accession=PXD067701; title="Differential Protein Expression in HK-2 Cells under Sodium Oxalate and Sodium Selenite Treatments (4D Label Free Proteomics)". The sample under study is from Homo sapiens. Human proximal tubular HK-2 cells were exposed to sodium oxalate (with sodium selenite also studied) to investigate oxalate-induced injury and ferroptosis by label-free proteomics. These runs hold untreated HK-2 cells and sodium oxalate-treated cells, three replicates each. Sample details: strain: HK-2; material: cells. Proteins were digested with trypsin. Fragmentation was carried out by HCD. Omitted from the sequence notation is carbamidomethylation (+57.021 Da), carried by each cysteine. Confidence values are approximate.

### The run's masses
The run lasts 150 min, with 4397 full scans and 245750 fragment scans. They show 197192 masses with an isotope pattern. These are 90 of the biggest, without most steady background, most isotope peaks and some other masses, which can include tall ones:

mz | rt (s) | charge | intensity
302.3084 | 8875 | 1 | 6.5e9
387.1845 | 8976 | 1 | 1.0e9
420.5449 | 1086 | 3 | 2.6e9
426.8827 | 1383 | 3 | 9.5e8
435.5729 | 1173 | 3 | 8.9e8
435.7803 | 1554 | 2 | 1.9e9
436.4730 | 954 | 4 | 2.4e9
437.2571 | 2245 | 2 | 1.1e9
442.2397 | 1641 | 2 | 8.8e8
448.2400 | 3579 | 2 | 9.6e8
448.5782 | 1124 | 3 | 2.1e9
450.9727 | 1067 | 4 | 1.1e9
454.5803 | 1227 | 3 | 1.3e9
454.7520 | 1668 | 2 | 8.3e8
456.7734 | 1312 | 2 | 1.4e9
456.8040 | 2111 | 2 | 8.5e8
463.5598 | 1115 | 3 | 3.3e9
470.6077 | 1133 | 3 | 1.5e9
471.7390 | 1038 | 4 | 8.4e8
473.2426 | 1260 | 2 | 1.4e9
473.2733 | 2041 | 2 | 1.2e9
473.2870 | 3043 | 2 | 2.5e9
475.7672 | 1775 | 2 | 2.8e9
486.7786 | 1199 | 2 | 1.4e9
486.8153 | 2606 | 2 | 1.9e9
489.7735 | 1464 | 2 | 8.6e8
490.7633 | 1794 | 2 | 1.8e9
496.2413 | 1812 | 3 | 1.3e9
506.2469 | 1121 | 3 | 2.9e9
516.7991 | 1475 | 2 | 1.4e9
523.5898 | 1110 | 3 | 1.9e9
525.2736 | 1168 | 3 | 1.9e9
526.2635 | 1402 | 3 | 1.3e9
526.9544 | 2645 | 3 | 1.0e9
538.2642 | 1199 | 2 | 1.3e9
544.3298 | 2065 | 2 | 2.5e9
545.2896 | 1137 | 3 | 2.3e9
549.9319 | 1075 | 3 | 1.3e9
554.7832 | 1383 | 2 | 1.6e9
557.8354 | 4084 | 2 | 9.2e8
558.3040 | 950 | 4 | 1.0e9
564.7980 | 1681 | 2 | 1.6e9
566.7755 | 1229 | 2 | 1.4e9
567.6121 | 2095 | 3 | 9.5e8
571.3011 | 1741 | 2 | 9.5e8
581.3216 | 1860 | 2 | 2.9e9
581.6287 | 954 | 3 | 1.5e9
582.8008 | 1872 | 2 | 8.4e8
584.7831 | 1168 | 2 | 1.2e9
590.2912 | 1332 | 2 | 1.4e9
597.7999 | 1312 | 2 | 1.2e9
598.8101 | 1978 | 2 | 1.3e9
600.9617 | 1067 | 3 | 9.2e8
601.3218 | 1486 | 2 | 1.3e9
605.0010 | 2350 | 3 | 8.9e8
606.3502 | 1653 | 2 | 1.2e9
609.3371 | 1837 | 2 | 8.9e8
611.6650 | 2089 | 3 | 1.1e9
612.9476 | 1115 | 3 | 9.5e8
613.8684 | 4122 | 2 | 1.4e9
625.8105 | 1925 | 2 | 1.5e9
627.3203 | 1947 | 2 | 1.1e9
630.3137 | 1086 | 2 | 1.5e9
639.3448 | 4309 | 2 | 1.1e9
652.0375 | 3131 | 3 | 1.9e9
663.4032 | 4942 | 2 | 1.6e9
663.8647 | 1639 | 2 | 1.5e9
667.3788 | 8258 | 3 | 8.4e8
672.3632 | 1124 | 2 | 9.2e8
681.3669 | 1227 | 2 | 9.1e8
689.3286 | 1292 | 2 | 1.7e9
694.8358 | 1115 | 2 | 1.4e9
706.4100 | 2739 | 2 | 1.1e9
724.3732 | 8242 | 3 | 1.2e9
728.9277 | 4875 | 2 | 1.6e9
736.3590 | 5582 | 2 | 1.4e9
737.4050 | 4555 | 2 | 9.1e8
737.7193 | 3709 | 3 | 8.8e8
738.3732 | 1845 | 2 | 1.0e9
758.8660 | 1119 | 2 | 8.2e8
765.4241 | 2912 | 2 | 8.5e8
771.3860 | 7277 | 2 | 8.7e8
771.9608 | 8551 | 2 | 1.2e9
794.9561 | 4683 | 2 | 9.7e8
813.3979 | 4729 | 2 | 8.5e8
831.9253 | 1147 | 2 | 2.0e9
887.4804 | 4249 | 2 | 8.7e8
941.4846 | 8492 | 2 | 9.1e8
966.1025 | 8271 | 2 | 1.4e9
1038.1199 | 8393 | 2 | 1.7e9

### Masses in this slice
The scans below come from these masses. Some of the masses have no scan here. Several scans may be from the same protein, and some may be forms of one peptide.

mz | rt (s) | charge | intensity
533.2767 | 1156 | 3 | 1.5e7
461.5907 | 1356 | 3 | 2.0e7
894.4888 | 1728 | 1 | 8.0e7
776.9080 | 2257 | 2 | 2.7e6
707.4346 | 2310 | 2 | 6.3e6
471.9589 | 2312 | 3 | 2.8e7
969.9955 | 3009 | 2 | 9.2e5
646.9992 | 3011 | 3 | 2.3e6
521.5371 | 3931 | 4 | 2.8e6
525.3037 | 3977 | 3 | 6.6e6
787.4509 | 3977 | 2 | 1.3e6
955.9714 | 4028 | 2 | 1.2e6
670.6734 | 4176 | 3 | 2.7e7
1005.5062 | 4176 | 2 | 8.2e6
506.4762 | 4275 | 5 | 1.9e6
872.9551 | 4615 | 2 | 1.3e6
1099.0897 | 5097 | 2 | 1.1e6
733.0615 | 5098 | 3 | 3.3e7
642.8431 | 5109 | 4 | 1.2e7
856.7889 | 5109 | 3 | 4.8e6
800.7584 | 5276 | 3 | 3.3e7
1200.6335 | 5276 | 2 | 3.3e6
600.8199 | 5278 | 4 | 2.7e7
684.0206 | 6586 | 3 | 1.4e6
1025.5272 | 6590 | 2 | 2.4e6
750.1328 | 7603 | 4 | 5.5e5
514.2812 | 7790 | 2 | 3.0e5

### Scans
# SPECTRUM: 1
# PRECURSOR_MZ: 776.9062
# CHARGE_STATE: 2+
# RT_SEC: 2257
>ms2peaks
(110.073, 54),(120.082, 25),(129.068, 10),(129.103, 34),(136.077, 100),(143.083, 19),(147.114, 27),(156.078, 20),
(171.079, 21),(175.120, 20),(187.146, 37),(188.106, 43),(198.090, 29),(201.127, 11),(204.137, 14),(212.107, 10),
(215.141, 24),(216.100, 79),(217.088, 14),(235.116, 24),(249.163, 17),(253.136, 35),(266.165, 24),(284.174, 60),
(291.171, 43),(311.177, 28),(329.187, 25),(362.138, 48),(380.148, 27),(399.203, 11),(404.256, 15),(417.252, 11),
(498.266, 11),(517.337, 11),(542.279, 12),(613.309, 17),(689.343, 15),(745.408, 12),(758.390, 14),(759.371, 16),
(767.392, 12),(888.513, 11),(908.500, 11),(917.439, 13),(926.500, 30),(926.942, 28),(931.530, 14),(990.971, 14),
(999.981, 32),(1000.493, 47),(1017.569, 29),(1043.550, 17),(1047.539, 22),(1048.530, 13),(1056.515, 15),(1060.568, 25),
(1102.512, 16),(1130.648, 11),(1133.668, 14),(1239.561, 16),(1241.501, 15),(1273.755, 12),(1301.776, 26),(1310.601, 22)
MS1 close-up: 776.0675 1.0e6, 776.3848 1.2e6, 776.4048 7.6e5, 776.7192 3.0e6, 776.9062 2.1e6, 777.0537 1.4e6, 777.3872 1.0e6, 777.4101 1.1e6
Peptide matches:
1) DTYIENEK[Carbamyl]LISGK (90%)
Interpreted peaks: y1 +K = 147.114, y2 +G = 204.137, y3 +S = 291.171, y4 +I = 404.256, y5 +L = 517.337, y8 +NEK[Carbamyl] = 931.530, y9 +E = 1060.568, b3 +DTY = 380.148, y1-H2O = 129.103, y9-NH3 = 1043.550, b3-H2O = 362.138, imm(Y) = 136.077

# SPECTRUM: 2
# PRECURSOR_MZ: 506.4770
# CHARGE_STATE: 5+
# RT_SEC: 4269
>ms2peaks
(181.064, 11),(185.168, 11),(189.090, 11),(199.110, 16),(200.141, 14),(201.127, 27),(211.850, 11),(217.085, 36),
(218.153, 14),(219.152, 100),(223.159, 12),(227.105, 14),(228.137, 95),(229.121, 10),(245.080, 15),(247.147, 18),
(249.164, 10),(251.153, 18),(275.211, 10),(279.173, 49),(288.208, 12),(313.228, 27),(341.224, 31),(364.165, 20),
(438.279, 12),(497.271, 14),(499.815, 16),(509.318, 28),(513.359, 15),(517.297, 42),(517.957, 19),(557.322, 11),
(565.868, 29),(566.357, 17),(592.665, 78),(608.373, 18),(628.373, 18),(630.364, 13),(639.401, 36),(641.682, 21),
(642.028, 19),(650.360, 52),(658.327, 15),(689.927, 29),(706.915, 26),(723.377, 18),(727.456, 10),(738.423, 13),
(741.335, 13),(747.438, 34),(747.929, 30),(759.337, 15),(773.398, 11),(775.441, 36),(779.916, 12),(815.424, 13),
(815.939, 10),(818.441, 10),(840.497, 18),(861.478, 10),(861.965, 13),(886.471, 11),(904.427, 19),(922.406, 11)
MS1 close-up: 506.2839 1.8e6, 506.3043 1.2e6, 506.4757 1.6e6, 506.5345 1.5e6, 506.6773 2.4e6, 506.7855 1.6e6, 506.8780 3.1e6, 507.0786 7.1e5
Peptide matches:
1) DELHYTYLDTFGRPVIVAYKK (99%)
Interpreted peaks: y2 +KK = 275.211, y3 +Y = 438.279, y4 +A = 509.318, y5 +V = 608.373, y10++ = 565.868, y11++ +F = 639.401, y12++ +T = 689.927, y13++ +D = 747.438, b2 +DE = 245.080, b6 = 759.337, b7 +Y = 922.406, b15++ = 904.427, y13-H2O++ = 738.423, b6-H2O = 741.335, a2 = 217.085

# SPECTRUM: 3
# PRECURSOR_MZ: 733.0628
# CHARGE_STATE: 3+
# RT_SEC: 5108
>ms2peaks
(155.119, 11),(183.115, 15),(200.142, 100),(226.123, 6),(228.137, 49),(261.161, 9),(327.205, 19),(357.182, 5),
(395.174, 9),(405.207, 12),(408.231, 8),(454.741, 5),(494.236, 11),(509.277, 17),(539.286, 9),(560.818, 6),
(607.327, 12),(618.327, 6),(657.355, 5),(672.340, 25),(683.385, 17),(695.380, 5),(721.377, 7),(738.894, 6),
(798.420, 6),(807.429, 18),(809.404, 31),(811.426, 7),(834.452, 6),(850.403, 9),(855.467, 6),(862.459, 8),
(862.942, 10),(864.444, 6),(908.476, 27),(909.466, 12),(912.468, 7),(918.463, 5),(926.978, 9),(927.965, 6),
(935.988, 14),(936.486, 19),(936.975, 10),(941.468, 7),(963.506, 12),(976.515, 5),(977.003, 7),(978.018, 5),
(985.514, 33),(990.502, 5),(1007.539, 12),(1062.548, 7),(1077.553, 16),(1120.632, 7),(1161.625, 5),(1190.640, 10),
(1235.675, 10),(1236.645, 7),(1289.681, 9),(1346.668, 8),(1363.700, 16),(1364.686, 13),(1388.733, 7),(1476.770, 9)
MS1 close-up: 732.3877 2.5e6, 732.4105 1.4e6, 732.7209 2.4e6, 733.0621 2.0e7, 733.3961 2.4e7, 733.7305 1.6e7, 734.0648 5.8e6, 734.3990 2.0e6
Peptide matches:
1) NLVEQHIQDIVVHYTFNK (99%)
Interpreted peaks: y2 +NK = 261.161, y3 +F = 408.231, y4 +T = 509.277, y5 +Y = 672.340, y6 +H = 809.404, y6++ = 405.207, y7 +V = 908.476, y7++ = 454.741, y8 +V = 1007.539, y9 +I = 1120.632, y9++ = 560.818, y10 +D = 1235.675, y10++ = 618.327, y11 +Q = 1363.700, y12 +I = 1476.770, y12++ = 738.894, y13++ +H = 807.429, y15++ +EQ = 935.988, y16++ +V = 985.514, b2 +NL = 228.137, b3 +V = 327.205, b6 +EQH = 721.377, b7 +I = 834.452, b9 +QD = 1077.553, b9++ = 539.286, b10 +I = 1190.640, b11 +V = 1289.681, b12 +V = 1388.733, y8-NH3 = 990.502, y11-NH3 = 1346.668, y13-H2O++ = 798.420, y14-H2O++ = 862.459, y14-NH3++ = 862.942, y15-H2O++ = 926.978, y16-H2O++ = 976.515, y16-NH3++ = 977.003, a2 = 200.142, int VEQ = 357.182, int EQH = 395.174, y15++ M+1 = 936.486

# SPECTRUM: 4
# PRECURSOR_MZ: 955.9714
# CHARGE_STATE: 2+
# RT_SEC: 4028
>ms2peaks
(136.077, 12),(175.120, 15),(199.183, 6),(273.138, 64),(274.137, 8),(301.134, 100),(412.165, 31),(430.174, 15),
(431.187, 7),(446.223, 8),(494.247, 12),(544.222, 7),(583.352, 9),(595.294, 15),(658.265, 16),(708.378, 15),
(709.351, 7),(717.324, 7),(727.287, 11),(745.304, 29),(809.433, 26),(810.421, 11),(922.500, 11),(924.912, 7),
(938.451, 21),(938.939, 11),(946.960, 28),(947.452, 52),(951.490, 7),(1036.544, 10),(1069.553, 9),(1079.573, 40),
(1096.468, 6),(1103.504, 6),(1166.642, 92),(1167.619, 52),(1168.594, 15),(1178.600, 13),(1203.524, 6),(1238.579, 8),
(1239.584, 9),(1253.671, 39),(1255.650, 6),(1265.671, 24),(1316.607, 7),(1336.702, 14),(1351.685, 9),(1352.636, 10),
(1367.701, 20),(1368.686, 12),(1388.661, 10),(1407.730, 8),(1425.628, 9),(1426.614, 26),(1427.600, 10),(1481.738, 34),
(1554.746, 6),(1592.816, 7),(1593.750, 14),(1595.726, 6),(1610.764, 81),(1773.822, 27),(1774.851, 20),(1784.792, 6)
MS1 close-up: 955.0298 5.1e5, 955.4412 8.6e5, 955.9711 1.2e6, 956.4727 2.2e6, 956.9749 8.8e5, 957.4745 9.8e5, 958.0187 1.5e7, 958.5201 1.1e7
Peptide matches:
1) HYENNSPFLTITSMTR (99%)
Interpreted peaks: y1 +R = 175.120, y4 +SMT = 494.247, y5 +T = 595.294, y6 +I = 708.378, y7 +T = 809.433, y8 +L = 922.500, y9 +F = 1069.553, y10 +P = 1166.642, y11 +S = 1253.671, y12 +N = 1367.701, y13 +N = 1481.738, y14 +E = 1610.764, y15 +Y = 1773.822, b2 +HY = 301.134, b3 +E = 430.174, b4 +N = 544.222, b5 +N = 658.265, b6 +S = 745.304, b10 = 1203.524, b11 +I = 1316.607, b12++ +T = 709.351, y14-H2O = 1592.816, y14-NH3 = 1593.750, b3-H2O = 412.165, b6-H2O = 727.287, a2 = 273.138, prec-H2O++ = 946.960, prec-NH3++ = 947.452, imm(Y) = 136.077

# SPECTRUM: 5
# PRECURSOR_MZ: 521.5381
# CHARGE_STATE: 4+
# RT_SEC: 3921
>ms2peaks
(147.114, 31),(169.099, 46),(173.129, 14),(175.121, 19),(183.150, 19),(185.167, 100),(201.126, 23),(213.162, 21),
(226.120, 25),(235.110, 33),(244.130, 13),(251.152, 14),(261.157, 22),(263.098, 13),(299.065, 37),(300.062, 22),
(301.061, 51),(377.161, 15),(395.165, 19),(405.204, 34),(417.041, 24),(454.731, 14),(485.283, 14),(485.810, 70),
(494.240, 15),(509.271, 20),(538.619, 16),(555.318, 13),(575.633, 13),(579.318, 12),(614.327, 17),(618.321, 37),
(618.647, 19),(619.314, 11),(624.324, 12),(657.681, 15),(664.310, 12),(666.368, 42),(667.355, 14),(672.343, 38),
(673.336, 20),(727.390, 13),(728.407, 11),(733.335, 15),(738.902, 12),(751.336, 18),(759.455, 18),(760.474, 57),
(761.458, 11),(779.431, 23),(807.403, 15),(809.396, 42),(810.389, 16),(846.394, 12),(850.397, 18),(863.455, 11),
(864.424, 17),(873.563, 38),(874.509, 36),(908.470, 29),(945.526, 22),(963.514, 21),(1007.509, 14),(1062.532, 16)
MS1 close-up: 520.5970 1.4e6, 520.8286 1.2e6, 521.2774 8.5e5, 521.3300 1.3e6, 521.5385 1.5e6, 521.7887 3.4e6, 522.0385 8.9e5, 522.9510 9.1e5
Relative to scan 3, this peptide measures about 114.04 Da lighter. The peaks in common include scan 3's y4, y5, y6, y6++, y7, y7++, y10++ and y12++. Shifted by that mass: scan 3's b3 to 213.162 (b2 here), b9 to 963.514 (b8 here).
Peptide matches:
1) LVEQHIQDIVVHYTFNK (99%)
Interpreted peaks: y1 +K = 147.114, y2 +N = 261.157, y4 +TF = 509.271, y5 +Y = 672.343, y6 +H = 809.396, y6++ = 405.204, y7 +V = 908.470, y7++ = 454.731, y10++ +DIV = 618.321, y12++ +IQ = 738.902, y13+++ +H = 538.619, y15+++ +EQ = 624.324, b2 +LV = 213.162, b8 = 963.514, y2-NH3 = 244.130, b10-H2O++ = 579.318, a2 = 185.167, int VEQH = 494.240

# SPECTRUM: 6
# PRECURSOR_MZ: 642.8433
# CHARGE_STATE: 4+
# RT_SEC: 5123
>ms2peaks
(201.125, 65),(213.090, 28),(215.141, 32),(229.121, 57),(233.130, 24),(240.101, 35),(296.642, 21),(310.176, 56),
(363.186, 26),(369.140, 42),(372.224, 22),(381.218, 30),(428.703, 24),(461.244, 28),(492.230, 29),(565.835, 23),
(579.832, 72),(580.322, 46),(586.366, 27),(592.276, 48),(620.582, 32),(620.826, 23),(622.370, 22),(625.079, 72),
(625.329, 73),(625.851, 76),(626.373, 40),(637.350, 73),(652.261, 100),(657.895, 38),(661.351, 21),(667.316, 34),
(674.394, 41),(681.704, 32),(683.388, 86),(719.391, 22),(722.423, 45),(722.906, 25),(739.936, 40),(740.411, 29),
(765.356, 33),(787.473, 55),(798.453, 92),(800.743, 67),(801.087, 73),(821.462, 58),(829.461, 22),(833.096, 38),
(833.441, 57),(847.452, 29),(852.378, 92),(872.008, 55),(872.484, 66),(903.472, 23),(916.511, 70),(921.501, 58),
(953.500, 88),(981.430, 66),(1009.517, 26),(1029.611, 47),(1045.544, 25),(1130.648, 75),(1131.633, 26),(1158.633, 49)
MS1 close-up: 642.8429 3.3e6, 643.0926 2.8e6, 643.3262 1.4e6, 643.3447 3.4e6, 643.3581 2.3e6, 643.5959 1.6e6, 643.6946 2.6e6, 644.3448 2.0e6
Peptide matches:
1) APDELHYTYLDTFGRPVIVAYK (90%)
Interpreted peaks: y2 +YK = 310.176, y3 +A = 381.218, y12++ = 683.388, y13++ +L = 739.936, y14++ +Y = 821.462, y16++ +YT = 953.500, y17+++ +H = 681.704, y18+++ +L = 719.391, y20+++ +DE = 800.743, y21+++ +P = 833.096, y21++++ = 625.079, y21++++ M+1 = 625.329

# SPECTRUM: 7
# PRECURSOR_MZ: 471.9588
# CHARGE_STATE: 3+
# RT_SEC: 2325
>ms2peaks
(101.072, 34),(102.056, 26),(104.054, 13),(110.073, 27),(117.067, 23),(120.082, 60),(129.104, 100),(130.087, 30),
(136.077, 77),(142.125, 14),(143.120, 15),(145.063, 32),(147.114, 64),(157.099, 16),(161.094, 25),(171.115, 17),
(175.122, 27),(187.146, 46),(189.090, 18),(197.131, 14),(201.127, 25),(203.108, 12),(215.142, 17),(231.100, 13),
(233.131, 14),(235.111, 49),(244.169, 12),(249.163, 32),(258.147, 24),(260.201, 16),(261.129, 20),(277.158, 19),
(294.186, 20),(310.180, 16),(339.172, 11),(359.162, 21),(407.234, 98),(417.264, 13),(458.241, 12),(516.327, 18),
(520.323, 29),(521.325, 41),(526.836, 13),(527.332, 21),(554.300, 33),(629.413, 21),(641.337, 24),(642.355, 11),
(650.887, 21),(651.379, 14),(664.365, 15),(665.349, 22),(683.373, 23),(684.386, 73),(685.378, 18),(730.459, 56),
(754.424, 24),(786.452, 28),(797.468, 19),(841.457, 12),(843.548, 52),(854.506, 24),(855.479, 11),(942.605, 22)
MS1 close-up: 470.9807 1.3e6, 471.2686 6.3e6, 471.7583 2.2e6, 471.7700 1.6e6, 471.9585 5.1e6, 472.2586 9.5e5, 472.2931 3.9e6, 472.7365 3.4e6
Peptide matches:
1) ITEQVLTLVNKR (99%)
Interpreted peaks: y1 +R = 175.122, y3 +NK = 417.264, y4 +V = 516.327, y5 +L = 629.413, y6 +T = 730.459, y7 +L = 843.548, y8 +V = 942.605, y11++ +TEQ = 650.887, b2 +IT = 215.142, b6 = 684.386, y9-H2O++ = 526.836, y9-NH3++ = 527.332, b2-H2O = 197.131, a2 = 187.146, imm(Q) = 101.072, imm(E) = 102.056

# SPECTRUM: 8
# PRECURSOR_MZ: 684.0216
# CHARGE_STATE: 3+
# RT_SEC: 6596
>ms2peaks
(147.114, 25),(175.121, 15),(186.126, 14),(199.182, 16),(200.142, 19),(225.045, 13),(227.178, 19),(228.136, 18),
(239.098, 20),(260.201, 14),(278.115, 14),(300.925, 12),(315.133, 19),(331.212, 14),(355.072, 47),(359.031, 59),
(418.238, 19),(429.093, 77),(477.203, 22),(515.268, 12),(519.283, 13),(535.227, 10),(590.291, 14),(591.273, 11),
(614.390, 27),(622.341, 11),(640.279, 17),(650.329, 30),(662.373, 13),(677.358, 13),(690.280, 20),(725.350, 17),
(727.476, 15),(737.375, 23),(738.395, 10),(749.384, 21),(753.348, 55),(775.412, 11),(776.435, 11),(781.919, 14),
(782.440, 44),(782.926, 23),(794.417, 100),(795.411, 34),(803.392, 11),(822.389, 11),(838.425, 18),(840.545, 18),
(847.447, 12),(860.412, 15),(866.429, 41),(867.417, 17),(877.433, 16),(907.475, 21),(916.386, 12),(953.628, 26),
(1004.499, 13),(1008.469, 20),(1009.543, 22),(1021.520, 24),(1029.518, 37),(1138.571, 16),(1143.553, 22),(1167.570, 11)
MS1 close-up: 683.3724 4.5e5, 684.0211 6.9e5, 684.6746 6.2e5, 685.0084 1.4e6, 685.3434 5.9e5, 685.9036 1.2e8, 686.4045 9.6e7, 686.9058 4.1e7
Peptide matches:
1) LPSYEYLYNLGDQYALK (99%)
Interpreted peaks: y1 +K = 147.114, y2 +L = 260.201, y6 = 737.375, y7 +G = 794.417, y8 +L = 907.475, y9 +N = 1021.520, y13++ = 795.411, b5 = 590.291, b6 +Y = 753.348, b7 +L = 866.429, b8 +Y = 1029.518, b9 +N = 1143.553, y9-NH3 = 1004.499, y10-NH3 = 1167.570, int PSYE = 477.203

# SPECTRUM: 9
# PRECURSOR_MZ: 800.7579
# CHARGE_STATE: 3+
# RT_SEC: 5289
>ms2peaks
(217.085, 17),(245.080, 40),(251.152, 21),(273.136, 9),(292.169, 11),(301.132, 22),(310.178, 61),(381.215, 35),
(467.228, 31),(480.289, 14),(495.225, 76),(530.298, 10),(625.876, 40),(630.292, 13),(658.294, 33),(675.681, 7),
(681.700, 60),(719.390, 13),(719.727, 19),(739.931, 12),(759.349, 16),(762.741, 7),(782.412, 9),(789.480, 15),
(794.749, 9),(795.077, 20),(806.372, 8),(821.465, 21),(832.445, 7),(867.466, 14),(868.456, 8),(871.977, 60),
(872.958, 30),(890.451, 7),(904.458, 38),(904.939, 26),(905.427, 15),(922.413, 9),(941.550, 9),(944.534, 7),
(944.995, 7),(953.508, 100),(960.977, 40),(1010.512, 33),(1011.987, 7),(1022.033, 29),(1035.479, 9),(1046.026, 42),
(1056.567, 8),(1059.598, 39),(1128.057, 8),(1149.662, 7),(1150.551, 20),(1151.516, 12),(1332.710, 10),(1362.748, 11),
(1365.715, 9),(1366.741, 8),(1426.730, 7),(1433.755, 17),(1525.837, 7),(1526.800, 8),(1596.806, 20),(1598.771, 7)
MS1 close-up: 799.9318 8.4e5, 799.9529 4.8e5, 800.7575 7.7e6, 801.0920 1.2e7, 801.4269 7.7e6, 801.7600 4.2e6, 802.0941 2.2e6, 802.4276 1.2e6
Compared with scan 2, the neutral mass is about 128.10 Da lighter. Recurring here: that scan's b2. Moved by the same mass, divided by the ion's charge: that scan's y3 to 310.178 (y2 here), y4 to 381.215 (y3 here), y5 to 480.289 (y4 here), y12++ to 625.876 (y11++ here).
Peptide matches:
1) DELHYTYLDTFGRPVIVAYK (99%)
Interpreted peaks: y2 +YK = 310.178, y3 +A = 381.215, y4 +V = 480.289, y7 +PVI = 789.480, y10 +FGR = 1149.662, y11++ +T = 625.876, y13++ +LD = 739.931, y14++ +Y = 821.465, y15++ +T = 871.977, y16++ +Y = 953.508, y17++ +H = 1022.033, y17+++ = 681.700, y18+++ +L = 719.390, b2 +DE = 245.080, b4 +LH = 495.225, b5 +Y = 658.294, b8 +TYL = 1035.479, b13++ = 806.372, b16++ +PVI = 960.977, b17++ +V = 1010.512, b18++ +A = 1046.026, y16-NH3++ = 944.995, a2 = 217.085, a4 = 467.228, a5 = 630.292, prec-H2O+++ = 794.749, prec-NH3+++ = 795.077, int LH = 251.152, int HY-CO = 273.136, int HY = 301.132, y18+++ M+1 = 719.727

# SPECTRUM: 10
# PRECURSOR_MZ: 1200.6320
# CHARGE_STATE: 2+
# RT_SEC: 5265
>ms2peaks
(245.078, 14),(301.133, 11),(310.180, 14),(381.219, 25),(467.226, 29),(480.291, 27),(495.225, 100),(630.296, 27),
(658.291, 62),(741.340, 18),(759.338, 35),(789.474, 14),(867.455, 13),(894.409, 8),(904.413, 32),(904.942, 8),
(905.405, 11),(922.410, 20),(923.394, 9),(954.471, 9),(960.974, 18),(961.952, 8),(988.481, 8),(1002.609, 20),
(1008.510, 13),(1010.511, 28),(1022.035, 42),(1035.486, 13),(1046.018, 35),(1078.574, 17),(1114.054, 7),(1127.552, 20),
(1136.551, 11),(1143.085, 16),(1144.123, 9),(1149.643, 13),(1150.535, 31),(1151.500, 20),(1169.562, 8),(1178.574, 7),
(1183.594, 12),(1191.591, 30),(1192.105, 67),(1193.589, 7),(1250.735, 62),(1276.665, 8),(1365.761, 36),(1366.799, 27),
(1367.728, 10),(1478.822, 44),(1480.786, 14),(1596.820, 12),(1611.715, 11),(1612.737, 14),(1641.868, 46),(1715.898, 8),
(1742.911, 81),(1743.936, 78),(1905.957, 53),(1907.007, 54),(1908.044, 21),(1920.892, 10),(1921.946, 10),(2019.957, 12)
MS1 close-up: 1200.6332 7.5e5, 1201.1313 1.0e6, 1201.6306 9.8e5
Same neutral mass as scan 9, at another charge and at about the same time. The peaks in common include that scan's b16++, b17++, b18++, y2, y3, y4, y7 and y17++.
Peptide matches:
1) DELHYTYLDTFGRPVIVAYK (99%)
Interpreted peaks: y2 +YK = 310.180, y3 +A = 381.219, y4 +V = 480.291, y7 +PVI = 789.474, y9 +GR = 1002.609, y11 +TF = 1250.735, y12 +D = 1365.761, y13 +L = 1478.822, y14 +Y = 1641.868, y17++ +HYT = 1022.035, y18++ +L = 1078.574, y19++ +E = 1143.085, b2 +DE = 245.078, b4 +LH = 495.225, b5 +Y = 658.291, b6 +T = 759.338, b7 +Y = 922.410, b8 +L = 1035.486, b13 = 1611.715, b16++ +PVI = 960.974, b17++ +V = 1010.511, b18++ +A = 1046.018, b19++ +Y = 1127.552, a4 = 467.226, prec-H2O++ = 1191.591, prec-NH3++ = 1192.105

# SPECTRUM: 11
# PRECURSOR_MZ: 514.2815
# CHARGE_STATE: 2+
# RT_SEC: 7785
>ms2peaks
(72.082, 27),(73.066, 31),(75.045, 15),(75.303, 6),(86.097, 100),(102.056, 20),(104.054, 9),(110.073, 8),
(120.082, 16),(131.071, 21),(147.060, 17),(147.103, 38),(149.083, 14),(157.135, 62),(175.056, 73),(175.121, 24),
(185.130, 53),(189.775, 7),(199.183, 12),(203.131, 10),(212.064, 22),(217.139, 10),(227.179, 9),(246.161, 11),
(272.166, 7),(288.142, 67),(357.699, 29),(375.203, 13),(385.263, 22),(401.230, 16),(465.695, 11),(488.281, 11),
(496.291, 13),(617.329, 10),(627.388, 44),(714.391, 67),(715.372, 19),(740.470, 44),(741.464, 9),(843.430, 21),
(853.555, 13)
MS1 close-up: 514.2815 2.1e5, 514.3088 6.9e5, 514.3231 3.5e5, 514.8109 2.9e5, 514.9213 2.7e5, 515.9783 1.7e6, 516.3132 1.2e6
Peptide matches:
1) ALEPELEAR (99%)
Interpreted peaks: y1 +R = 175.121, y2 +A = 246.161, y3 +E = 375.203, y4 +L = 488.281, y5 +E = 617.329, y6 +P = 714.391, y6++ = 357.699, y7 +E = 843.430, b2 +AL = 185.130, a2 = 157.135, imm(L/I) = 86.097, imm(E) = 102.056

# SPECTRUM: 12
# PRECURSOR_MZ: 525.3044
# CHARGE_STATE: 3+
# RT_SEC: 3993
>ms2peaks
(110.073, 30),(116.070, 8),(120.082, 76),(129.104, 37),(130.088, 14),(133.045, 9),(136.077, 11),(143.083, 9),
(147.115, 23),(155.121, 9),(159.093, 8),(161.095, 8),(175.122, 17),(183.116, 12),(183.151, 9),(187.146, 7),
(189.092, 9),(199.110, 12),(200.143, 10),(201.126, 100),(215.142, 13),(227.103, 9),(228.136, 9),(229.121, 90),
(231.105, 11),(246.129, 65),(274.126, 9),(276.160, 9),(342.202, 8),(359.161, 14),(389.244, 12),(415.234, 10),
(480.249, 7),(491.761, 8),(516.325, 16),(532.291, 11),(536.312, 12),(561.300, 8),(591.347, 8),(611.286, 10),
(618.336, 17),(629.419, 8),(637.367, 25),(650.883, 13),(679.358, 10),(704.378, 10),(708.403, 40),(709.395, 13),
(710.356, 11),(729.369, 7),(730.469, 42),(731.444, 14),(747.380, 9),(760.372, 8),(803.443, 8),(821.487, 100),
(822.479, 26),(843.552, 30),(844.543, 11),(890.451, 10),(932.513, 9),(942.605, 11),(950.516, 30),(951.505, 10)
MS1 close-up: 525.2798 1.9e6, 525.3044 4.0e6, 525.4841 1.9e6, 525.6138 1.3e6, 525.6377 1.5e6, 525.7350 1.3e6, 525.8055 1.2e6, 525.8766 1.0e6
Against scan 7, the neutral mass is about 160.04 Da heavier. Recurring here: that scan's y1, y4, y5, y6, y7 and y11++.
Peptide matches:
1) CITEQVLTLVNKR (90%)
Interpreted peaks: y1 +R = 175.122, y4 +VNK = 516.325, y5 +L = 629.419, y6 +T = 730.469, y7 +L = 843.552, y11++ = 650.883, b2 +CI = 274.126, a1 = 133.045, a2 = 246.129

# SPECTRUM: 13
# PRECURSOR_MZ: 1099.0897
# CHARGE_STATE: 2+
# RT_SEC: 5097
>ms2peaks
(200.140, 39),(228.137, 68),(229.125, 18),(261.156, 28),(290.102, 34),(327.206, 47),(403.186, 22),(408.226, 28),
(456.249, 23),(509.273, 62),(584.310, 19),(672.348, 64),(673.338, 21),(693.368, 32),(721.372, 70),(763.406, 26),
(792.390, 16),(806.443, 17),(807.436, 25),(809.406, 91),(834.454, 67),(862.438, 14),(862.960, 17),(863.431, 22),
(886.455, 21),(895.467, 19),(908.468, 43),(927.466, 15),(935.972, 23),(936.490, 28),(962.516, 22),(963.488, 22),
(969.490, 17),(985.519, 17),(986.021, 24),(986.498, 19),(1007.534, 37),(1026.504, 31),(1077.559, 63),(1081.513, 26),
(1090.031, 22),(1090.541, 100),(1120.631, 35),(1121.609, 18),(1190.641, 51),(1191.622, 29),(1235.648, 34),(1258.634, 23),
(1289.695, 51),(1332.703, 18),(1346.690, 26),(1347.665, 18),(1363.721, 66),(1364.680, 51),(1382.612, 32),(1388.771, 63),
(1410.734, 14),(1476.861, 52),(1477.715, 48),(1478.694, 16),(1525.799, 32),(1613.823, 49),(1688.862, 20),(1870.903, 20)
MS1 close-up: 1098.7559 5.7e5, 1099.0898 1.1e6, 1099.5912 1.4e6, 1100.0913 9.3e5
Same neutral mass as scan 3, in a different charge state and at about the same time. The peaks in common include scan 3's y7, y8, y9, y10, y11, y13++, y15++ and y16++.
Peptide matches:
1) NLVEQHIQDIVVHYTFNK (99%)
Interpreted peaks: y2 +NK = 261.156, y3 +F = 408.226, y4 +T = 509.273, y5 +Y = 672.348, y6 +H = 809.406, y7 +V = 908.468, y8 +V = 1007.534, y9 +I = 1120.631, y10 +D = 1235.648, y11 +Q = 1363.721, y13 +HI = 1613.823, y13++ = 807.436, y15++ +EQ = 935.972, y16++ +V = 985.519, b2 +NL = 228.137, b3 +V = 327.206, b4 +E = 456.249, b5 +Q = 584.310, b6 +H = 721.372, b7 +I = 834.454, b8 +Q = 962.516, b9 +D = 1077.559, b10 +I = 1190.641, b11 +V = 1289.695, b12 +V = 1388.771, b13 +H = 1525.799, b13++ = 763.406, b14 +Y = 1688.862, b15++ +T = 895.467, y6-NH3 = 792.390, y11-NH3 = 1346.690, y11-H2O++ = 673.338, y14-H2O++ = 862.438, y14-NH3++ = 862.960, y15-NH3++ = 927.466, b15-H2O++ = 886.455, a2 = 200.140, prec-NH3++ = 1090.541, y16++ M+1 = 986.021

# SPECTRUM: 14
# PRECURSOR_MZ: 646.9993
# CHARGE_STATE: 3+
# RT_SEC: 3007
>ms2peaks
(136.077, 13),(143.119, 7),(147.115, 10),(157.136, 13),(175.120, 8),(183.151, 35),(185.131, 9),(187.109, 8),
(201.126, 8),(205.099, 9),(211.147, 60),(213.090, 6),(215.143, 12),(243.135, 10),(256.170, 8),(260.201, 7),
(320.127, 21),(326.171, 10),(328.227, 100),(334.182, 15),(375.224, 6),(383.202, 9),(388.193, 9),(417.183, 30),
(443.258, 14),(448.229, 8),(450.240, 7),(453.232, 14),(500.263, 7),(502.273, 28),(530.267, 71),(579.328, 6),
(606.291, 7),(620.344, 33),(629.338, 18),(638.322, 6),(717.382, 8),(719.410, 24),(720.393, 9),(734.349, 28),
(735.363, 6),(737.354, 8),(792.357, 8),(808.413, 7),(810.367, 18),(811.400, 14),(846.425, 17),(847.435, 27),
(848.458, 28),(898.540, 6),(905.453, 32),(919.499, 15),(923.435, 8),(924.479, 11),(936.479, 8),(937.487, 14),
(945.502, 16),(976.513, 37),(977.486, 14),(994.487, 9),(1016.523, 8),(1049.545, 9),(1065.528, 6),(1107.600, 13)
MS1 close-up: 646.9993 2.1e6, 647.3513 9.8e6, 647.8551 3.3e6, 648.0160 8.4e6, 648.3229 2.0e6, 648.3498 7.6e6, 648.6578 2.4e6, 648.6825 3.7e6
Peptide matches:
1) EVSHWGNIAVEENVDLK (99%)
Interpreted peaks: y1 +K = 147.115, y2 +L = 260.201, y3 +D = 375.224, y6 +ENV = 717.382, y7 +E = 846.425, y8 +V = 945.502, y9 +A = 1016.523, y16++ = 905.453, b7 = 810.367, b8 +I = 923.435, b9 +A = 994.487, y9-NH3++ = 500.263, y13-NH3++ = 735.363, b7-H2O = 792.357, a2 = 201.126

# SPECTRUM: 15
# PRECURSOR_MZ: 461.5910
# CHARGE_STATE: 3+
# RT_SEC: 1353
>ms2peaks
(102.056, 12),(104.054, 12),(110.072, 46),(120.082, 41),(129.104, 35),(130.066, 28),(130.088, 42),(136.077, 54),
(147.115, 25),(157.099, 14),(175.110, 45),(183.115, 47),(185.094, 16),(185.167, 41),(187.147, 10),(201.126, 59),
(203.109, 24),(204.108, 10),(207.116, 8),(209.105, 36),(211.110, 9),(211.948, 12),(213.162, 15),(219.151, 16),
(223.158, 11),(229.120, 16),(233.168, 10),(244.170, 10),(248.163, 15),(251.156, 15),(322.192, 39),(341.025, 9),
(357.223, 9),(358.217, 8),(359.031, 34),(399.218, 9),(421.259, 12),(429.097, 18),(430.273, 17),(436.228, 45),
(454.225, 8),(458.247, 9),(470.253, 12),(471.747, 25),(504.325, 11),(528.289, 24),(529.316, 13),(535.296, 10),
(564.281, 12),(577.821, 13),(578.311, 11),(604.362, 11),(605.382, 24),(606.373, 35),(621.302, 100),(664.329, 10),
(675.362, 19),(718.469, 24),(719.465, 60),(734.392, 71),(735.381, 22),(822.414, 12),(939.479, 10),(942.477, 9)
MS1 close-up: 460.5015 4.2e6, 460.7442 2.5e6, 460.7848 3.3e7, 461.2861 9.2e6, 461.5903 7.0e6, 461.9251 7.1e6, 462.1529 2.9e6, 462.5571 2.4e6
Peptide matches:
1) EVVLAHLGGGSTSR (99%)
Interpreted peaks: y6 = 564.281, y7 +G = 621.302, y8 +L = 734.392, y9++ +H = 436.228, y10 +A = 942.477, y10++ = 471.747, y11++ +L = 528.289, y12++ +V = 577.821, b2 +EV = 229.120, b2-H2O = 211.110, a1 = 102.056, a2 = 201.126, int LAH = 322.192, int VLAH = 421.259, imm(H) = 110.072

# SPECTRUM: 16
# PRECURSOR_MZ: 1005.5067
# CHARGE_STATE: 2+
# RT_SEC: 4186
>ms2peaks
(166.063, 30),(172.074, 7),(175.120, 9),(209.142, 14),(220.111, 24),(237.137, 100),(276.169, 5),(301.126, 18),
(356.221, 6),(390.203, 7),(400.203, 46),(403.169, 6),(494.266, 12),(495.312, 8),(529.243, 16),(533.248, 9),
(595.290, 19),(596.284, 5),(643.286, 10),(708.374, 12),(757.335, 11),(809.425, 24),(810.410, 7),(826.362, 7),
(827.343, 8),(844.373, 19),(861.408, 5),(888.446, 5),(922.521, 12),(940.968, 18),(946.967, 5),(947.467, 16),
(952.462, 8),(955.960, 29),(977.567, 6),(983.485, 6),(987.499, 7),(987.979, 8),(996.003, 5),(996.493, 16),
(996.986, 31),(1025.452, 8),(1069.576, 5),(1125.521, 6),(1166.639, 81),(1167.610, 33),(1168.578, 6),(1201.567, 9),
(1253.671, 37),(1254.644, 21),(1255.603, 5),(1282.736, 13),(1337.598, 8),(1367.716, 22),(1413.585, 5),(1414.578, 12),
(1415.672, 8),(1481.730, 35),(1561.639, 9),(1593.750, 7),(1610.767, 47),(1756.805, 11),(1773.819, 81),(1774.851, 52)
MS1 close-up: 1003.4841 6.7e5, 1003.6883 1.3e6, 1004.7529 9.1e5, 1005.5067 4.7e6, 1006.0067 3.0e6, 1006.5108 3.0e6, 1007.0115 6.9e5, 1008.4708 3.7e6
Compared with scan 4, the neutral mass is about 99.07 Da heavier. Recurring here: scan 4's y8, y9, y10, y11, y12, y13, y14 and y15. Shifted by that mass: that scan's b2 to 400.203 (b3 here), b3 to 529.243 (b4 here), b4 to 643.286 (b5 here), b5 to 757.335 (b6 here), b6 to 844.373 (b7 here).
Peptide matches:
1) VHYENNSPFLTITSMTR (99%)
Interpreted peaks: y1 +R = 175.120, y2 +T = 276.169, y5 +TSM = 595.290, y6 +I = 708.374, y7 +T = 809.425, y8 +L = 922.521, y9 +F = 1069.576, y10 +P = 1166.639, y11 +S = 1253.671, y12 +N = 1367.716, y13 +N = 1481.730, y14 +E = 1610.767, y15 +Y = 1773.819, y16++ +H = 955.960, b2 +VH = 237.137, b3 +Y = 400.203, b4 +E = 529.243, b5 +N = 643.286, b6 +N = 757.335, b7 +S = 844.373, b10 +PFL = 1201.567, b12 +TI = 1415.672, y14-NH3 = 1593.750, y15-NH3 = 1756.805, y16-H2O++ = 946.967, y16-NH3++ = 947.467, b7-H2O = 826.362, b7-NH3 = 827.343, a2 = 209.142, prec-H2O++ = 996.493, prec-NH3++ = 996.986

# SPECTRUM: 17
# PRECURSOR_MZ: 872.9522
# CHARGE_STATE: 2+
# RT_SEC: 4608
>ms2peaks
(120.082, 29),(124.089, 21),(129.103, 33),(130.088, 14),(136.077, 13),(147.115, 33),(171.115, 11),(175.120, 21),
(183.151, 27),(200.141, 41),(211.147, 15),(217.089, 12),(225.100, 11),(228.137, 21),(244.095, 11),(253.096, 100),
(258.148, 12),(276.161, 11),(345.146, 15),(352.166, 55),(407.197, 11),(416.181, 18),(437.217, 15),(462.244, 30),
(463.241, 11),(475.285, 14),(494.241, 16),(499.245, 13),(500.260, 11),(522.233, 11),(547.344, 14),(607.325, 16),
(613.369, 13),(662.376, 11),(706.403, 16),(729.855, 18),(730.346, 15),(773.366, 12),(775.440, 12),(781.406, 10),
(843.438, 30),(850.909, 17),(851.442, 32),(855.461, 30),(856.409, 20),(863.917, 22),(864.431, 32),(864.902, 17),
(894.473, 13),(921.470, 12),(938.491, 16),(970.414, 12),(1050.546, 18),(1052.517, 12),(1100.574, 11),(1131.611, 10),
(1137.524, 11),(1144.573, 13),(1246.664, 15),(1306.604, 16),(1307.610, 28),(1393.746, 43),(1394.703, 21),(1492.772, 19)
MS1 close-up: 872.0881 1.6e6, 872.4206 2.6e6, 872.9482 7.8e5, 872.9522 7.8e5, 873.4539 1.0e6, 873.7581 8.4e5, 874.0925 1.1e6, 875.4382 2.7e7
Peptide matches:
1) DHVFDEQVIDSLTVK (99%)
Interpreted peaks: y1 +K = 147.115, y5 = 547.344, y6 +D = 662.376, y10 = 1131.611, y11 +D = 1246.664, y12 +F = 1393.746, y13 +V = 1492.772, b2 +DH = 253.096, b3 +V = 352.166, b8 = 970.414, y1-H2O = 129.103, y1-NH3 = 130.088, a2 = 225.100, prec-NH3++ = 864.431, imm(F) = 120.082

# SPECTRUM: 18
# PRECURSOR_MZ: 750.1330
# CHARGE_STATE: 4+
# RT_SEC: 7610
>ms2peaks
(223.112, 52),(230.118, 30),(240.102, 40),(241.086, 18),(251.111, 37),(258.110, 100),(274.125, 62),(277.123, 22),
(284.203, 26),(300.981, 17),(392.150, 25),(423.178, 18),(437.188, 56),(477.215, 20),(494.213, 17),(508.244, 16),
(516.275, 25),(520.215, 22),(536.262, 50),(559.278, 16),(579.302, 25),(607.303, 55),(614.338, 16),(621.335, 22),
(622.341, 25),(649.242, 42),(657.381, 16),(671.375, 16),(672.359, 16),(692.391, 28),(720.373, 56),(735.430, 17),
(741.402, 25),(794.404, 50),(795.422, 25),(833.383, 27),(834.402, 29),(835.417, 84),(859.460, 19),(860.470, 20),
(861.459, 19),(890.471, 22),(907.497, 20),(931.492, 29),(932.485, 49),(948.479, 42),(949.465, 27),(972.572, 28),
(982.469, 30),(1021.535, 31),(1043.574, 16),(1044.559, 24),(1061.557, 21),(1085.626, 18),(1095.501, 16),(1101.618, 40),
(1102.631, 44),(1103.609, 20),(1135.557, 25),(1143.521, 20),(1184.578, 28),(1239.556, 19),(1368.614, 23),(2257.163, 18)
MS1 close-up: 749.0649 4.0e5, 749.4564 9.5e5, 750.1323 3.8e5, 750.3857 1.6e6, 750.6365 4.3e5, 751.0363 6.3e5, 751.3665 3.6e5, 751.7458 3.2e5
Peptide matches:
1) THYIVGYNLPSYEYLYNLGDQYALK (90%)
Interpreted peaks: y7 = 794.404, y8 +L = 907.497, y9 +N = 1021.535, y10 +Y = 1184.578, b5 = 614.338, b7 +GY = 834.402, b9 +NL = 1061.557, y8-NH3 = 890.471

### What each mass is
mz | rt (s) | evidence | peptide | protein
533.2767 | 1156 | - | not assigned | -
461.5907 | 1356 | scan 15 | EVVLAHLGGGSTSR | RPN1
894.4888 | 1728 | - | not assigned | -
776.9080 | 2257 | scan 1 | DTYIENEK[Carbamyl]LISGK | RPN1
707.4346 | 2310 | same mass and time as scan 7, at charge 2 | ITEQVLTLVNKR | RPN1
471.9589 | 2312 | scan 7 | ITEQVLTLVNKR | RPN1
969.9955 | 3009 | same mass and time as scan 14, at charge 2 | EVSHWGNIAVEENVDLK | RPN1
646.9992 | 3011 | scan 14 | EVSHWGNIAVEENVDLK | RPN1
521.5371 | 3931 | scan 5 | LVEQHIQDIVVHYTFNK | RPN1
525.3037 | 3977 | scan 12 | CITEQVLTLVNKR | RPN1
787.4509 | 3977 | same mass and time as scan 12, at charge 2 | CITEQVLTLVNKR | RPN1
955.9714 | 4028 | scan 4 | HYENNSPFLTITSMTR | RPN1
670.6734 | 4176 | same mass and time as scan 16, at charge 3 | VHYENNSPFLTITSMTR | RPN1
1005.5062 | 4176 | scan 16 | VHYENNSPFLTITSMTR | RPN1
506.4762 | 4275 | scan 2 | DELHYTYLDTFGRPVIVAYKK | RPN1
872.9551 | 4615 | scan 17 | DHVFDEQVIDSLTVK | RPN1
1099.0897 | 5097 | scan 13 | NLVEQHIQDIVVHYTFNK | RPN1
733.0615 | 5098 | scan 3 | NLVEQHIQDIVVHYTFNK | RPN1
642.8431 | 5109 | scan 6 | APDELHYTYLDTFGRPVIVAYK | RPN1
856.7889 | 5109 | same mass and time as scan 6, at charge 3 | APDELHYTYLDTFGRPVIVAYK | RPN1
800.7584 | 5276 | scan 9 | DELHYTYLDTFGRPVIVAYK | RPN1
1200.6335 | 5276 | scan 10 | DELHYTYLDTFGRPVIVAYK | RPN1
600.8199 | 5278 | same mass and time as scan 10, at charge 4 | DELHYTYLDTFGRPVIVAYK | RPN1
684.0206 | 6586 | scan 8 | LPSYEYLYNLGDQYALK | RPN1
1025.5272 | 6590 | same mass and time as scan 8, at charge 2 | LPSYEYLYNLGDQYALK | RPN1
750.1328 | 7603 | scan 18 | THYIVGYNLPSYEYLYNLGDQYALK | RPN1
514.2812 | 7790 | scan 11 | ALEPELEAR | RPN1

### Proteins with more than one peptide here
- Scans 1, 2, 3, 4, 5, 6, 7, 8, 9, 10, 11, 12, 13, 14, 15, 16, 17 and 18: 16 peptides of Dolichyl-diphosphooligosaccharide--protein glycosyltransferase subunit 1 (RPN1, P04843). These scans cover residues 52-65, 72-80, 216-232, 235-251, 328-352, 357-371, 392-432, 477-489 and 580-592 of its 607 residues.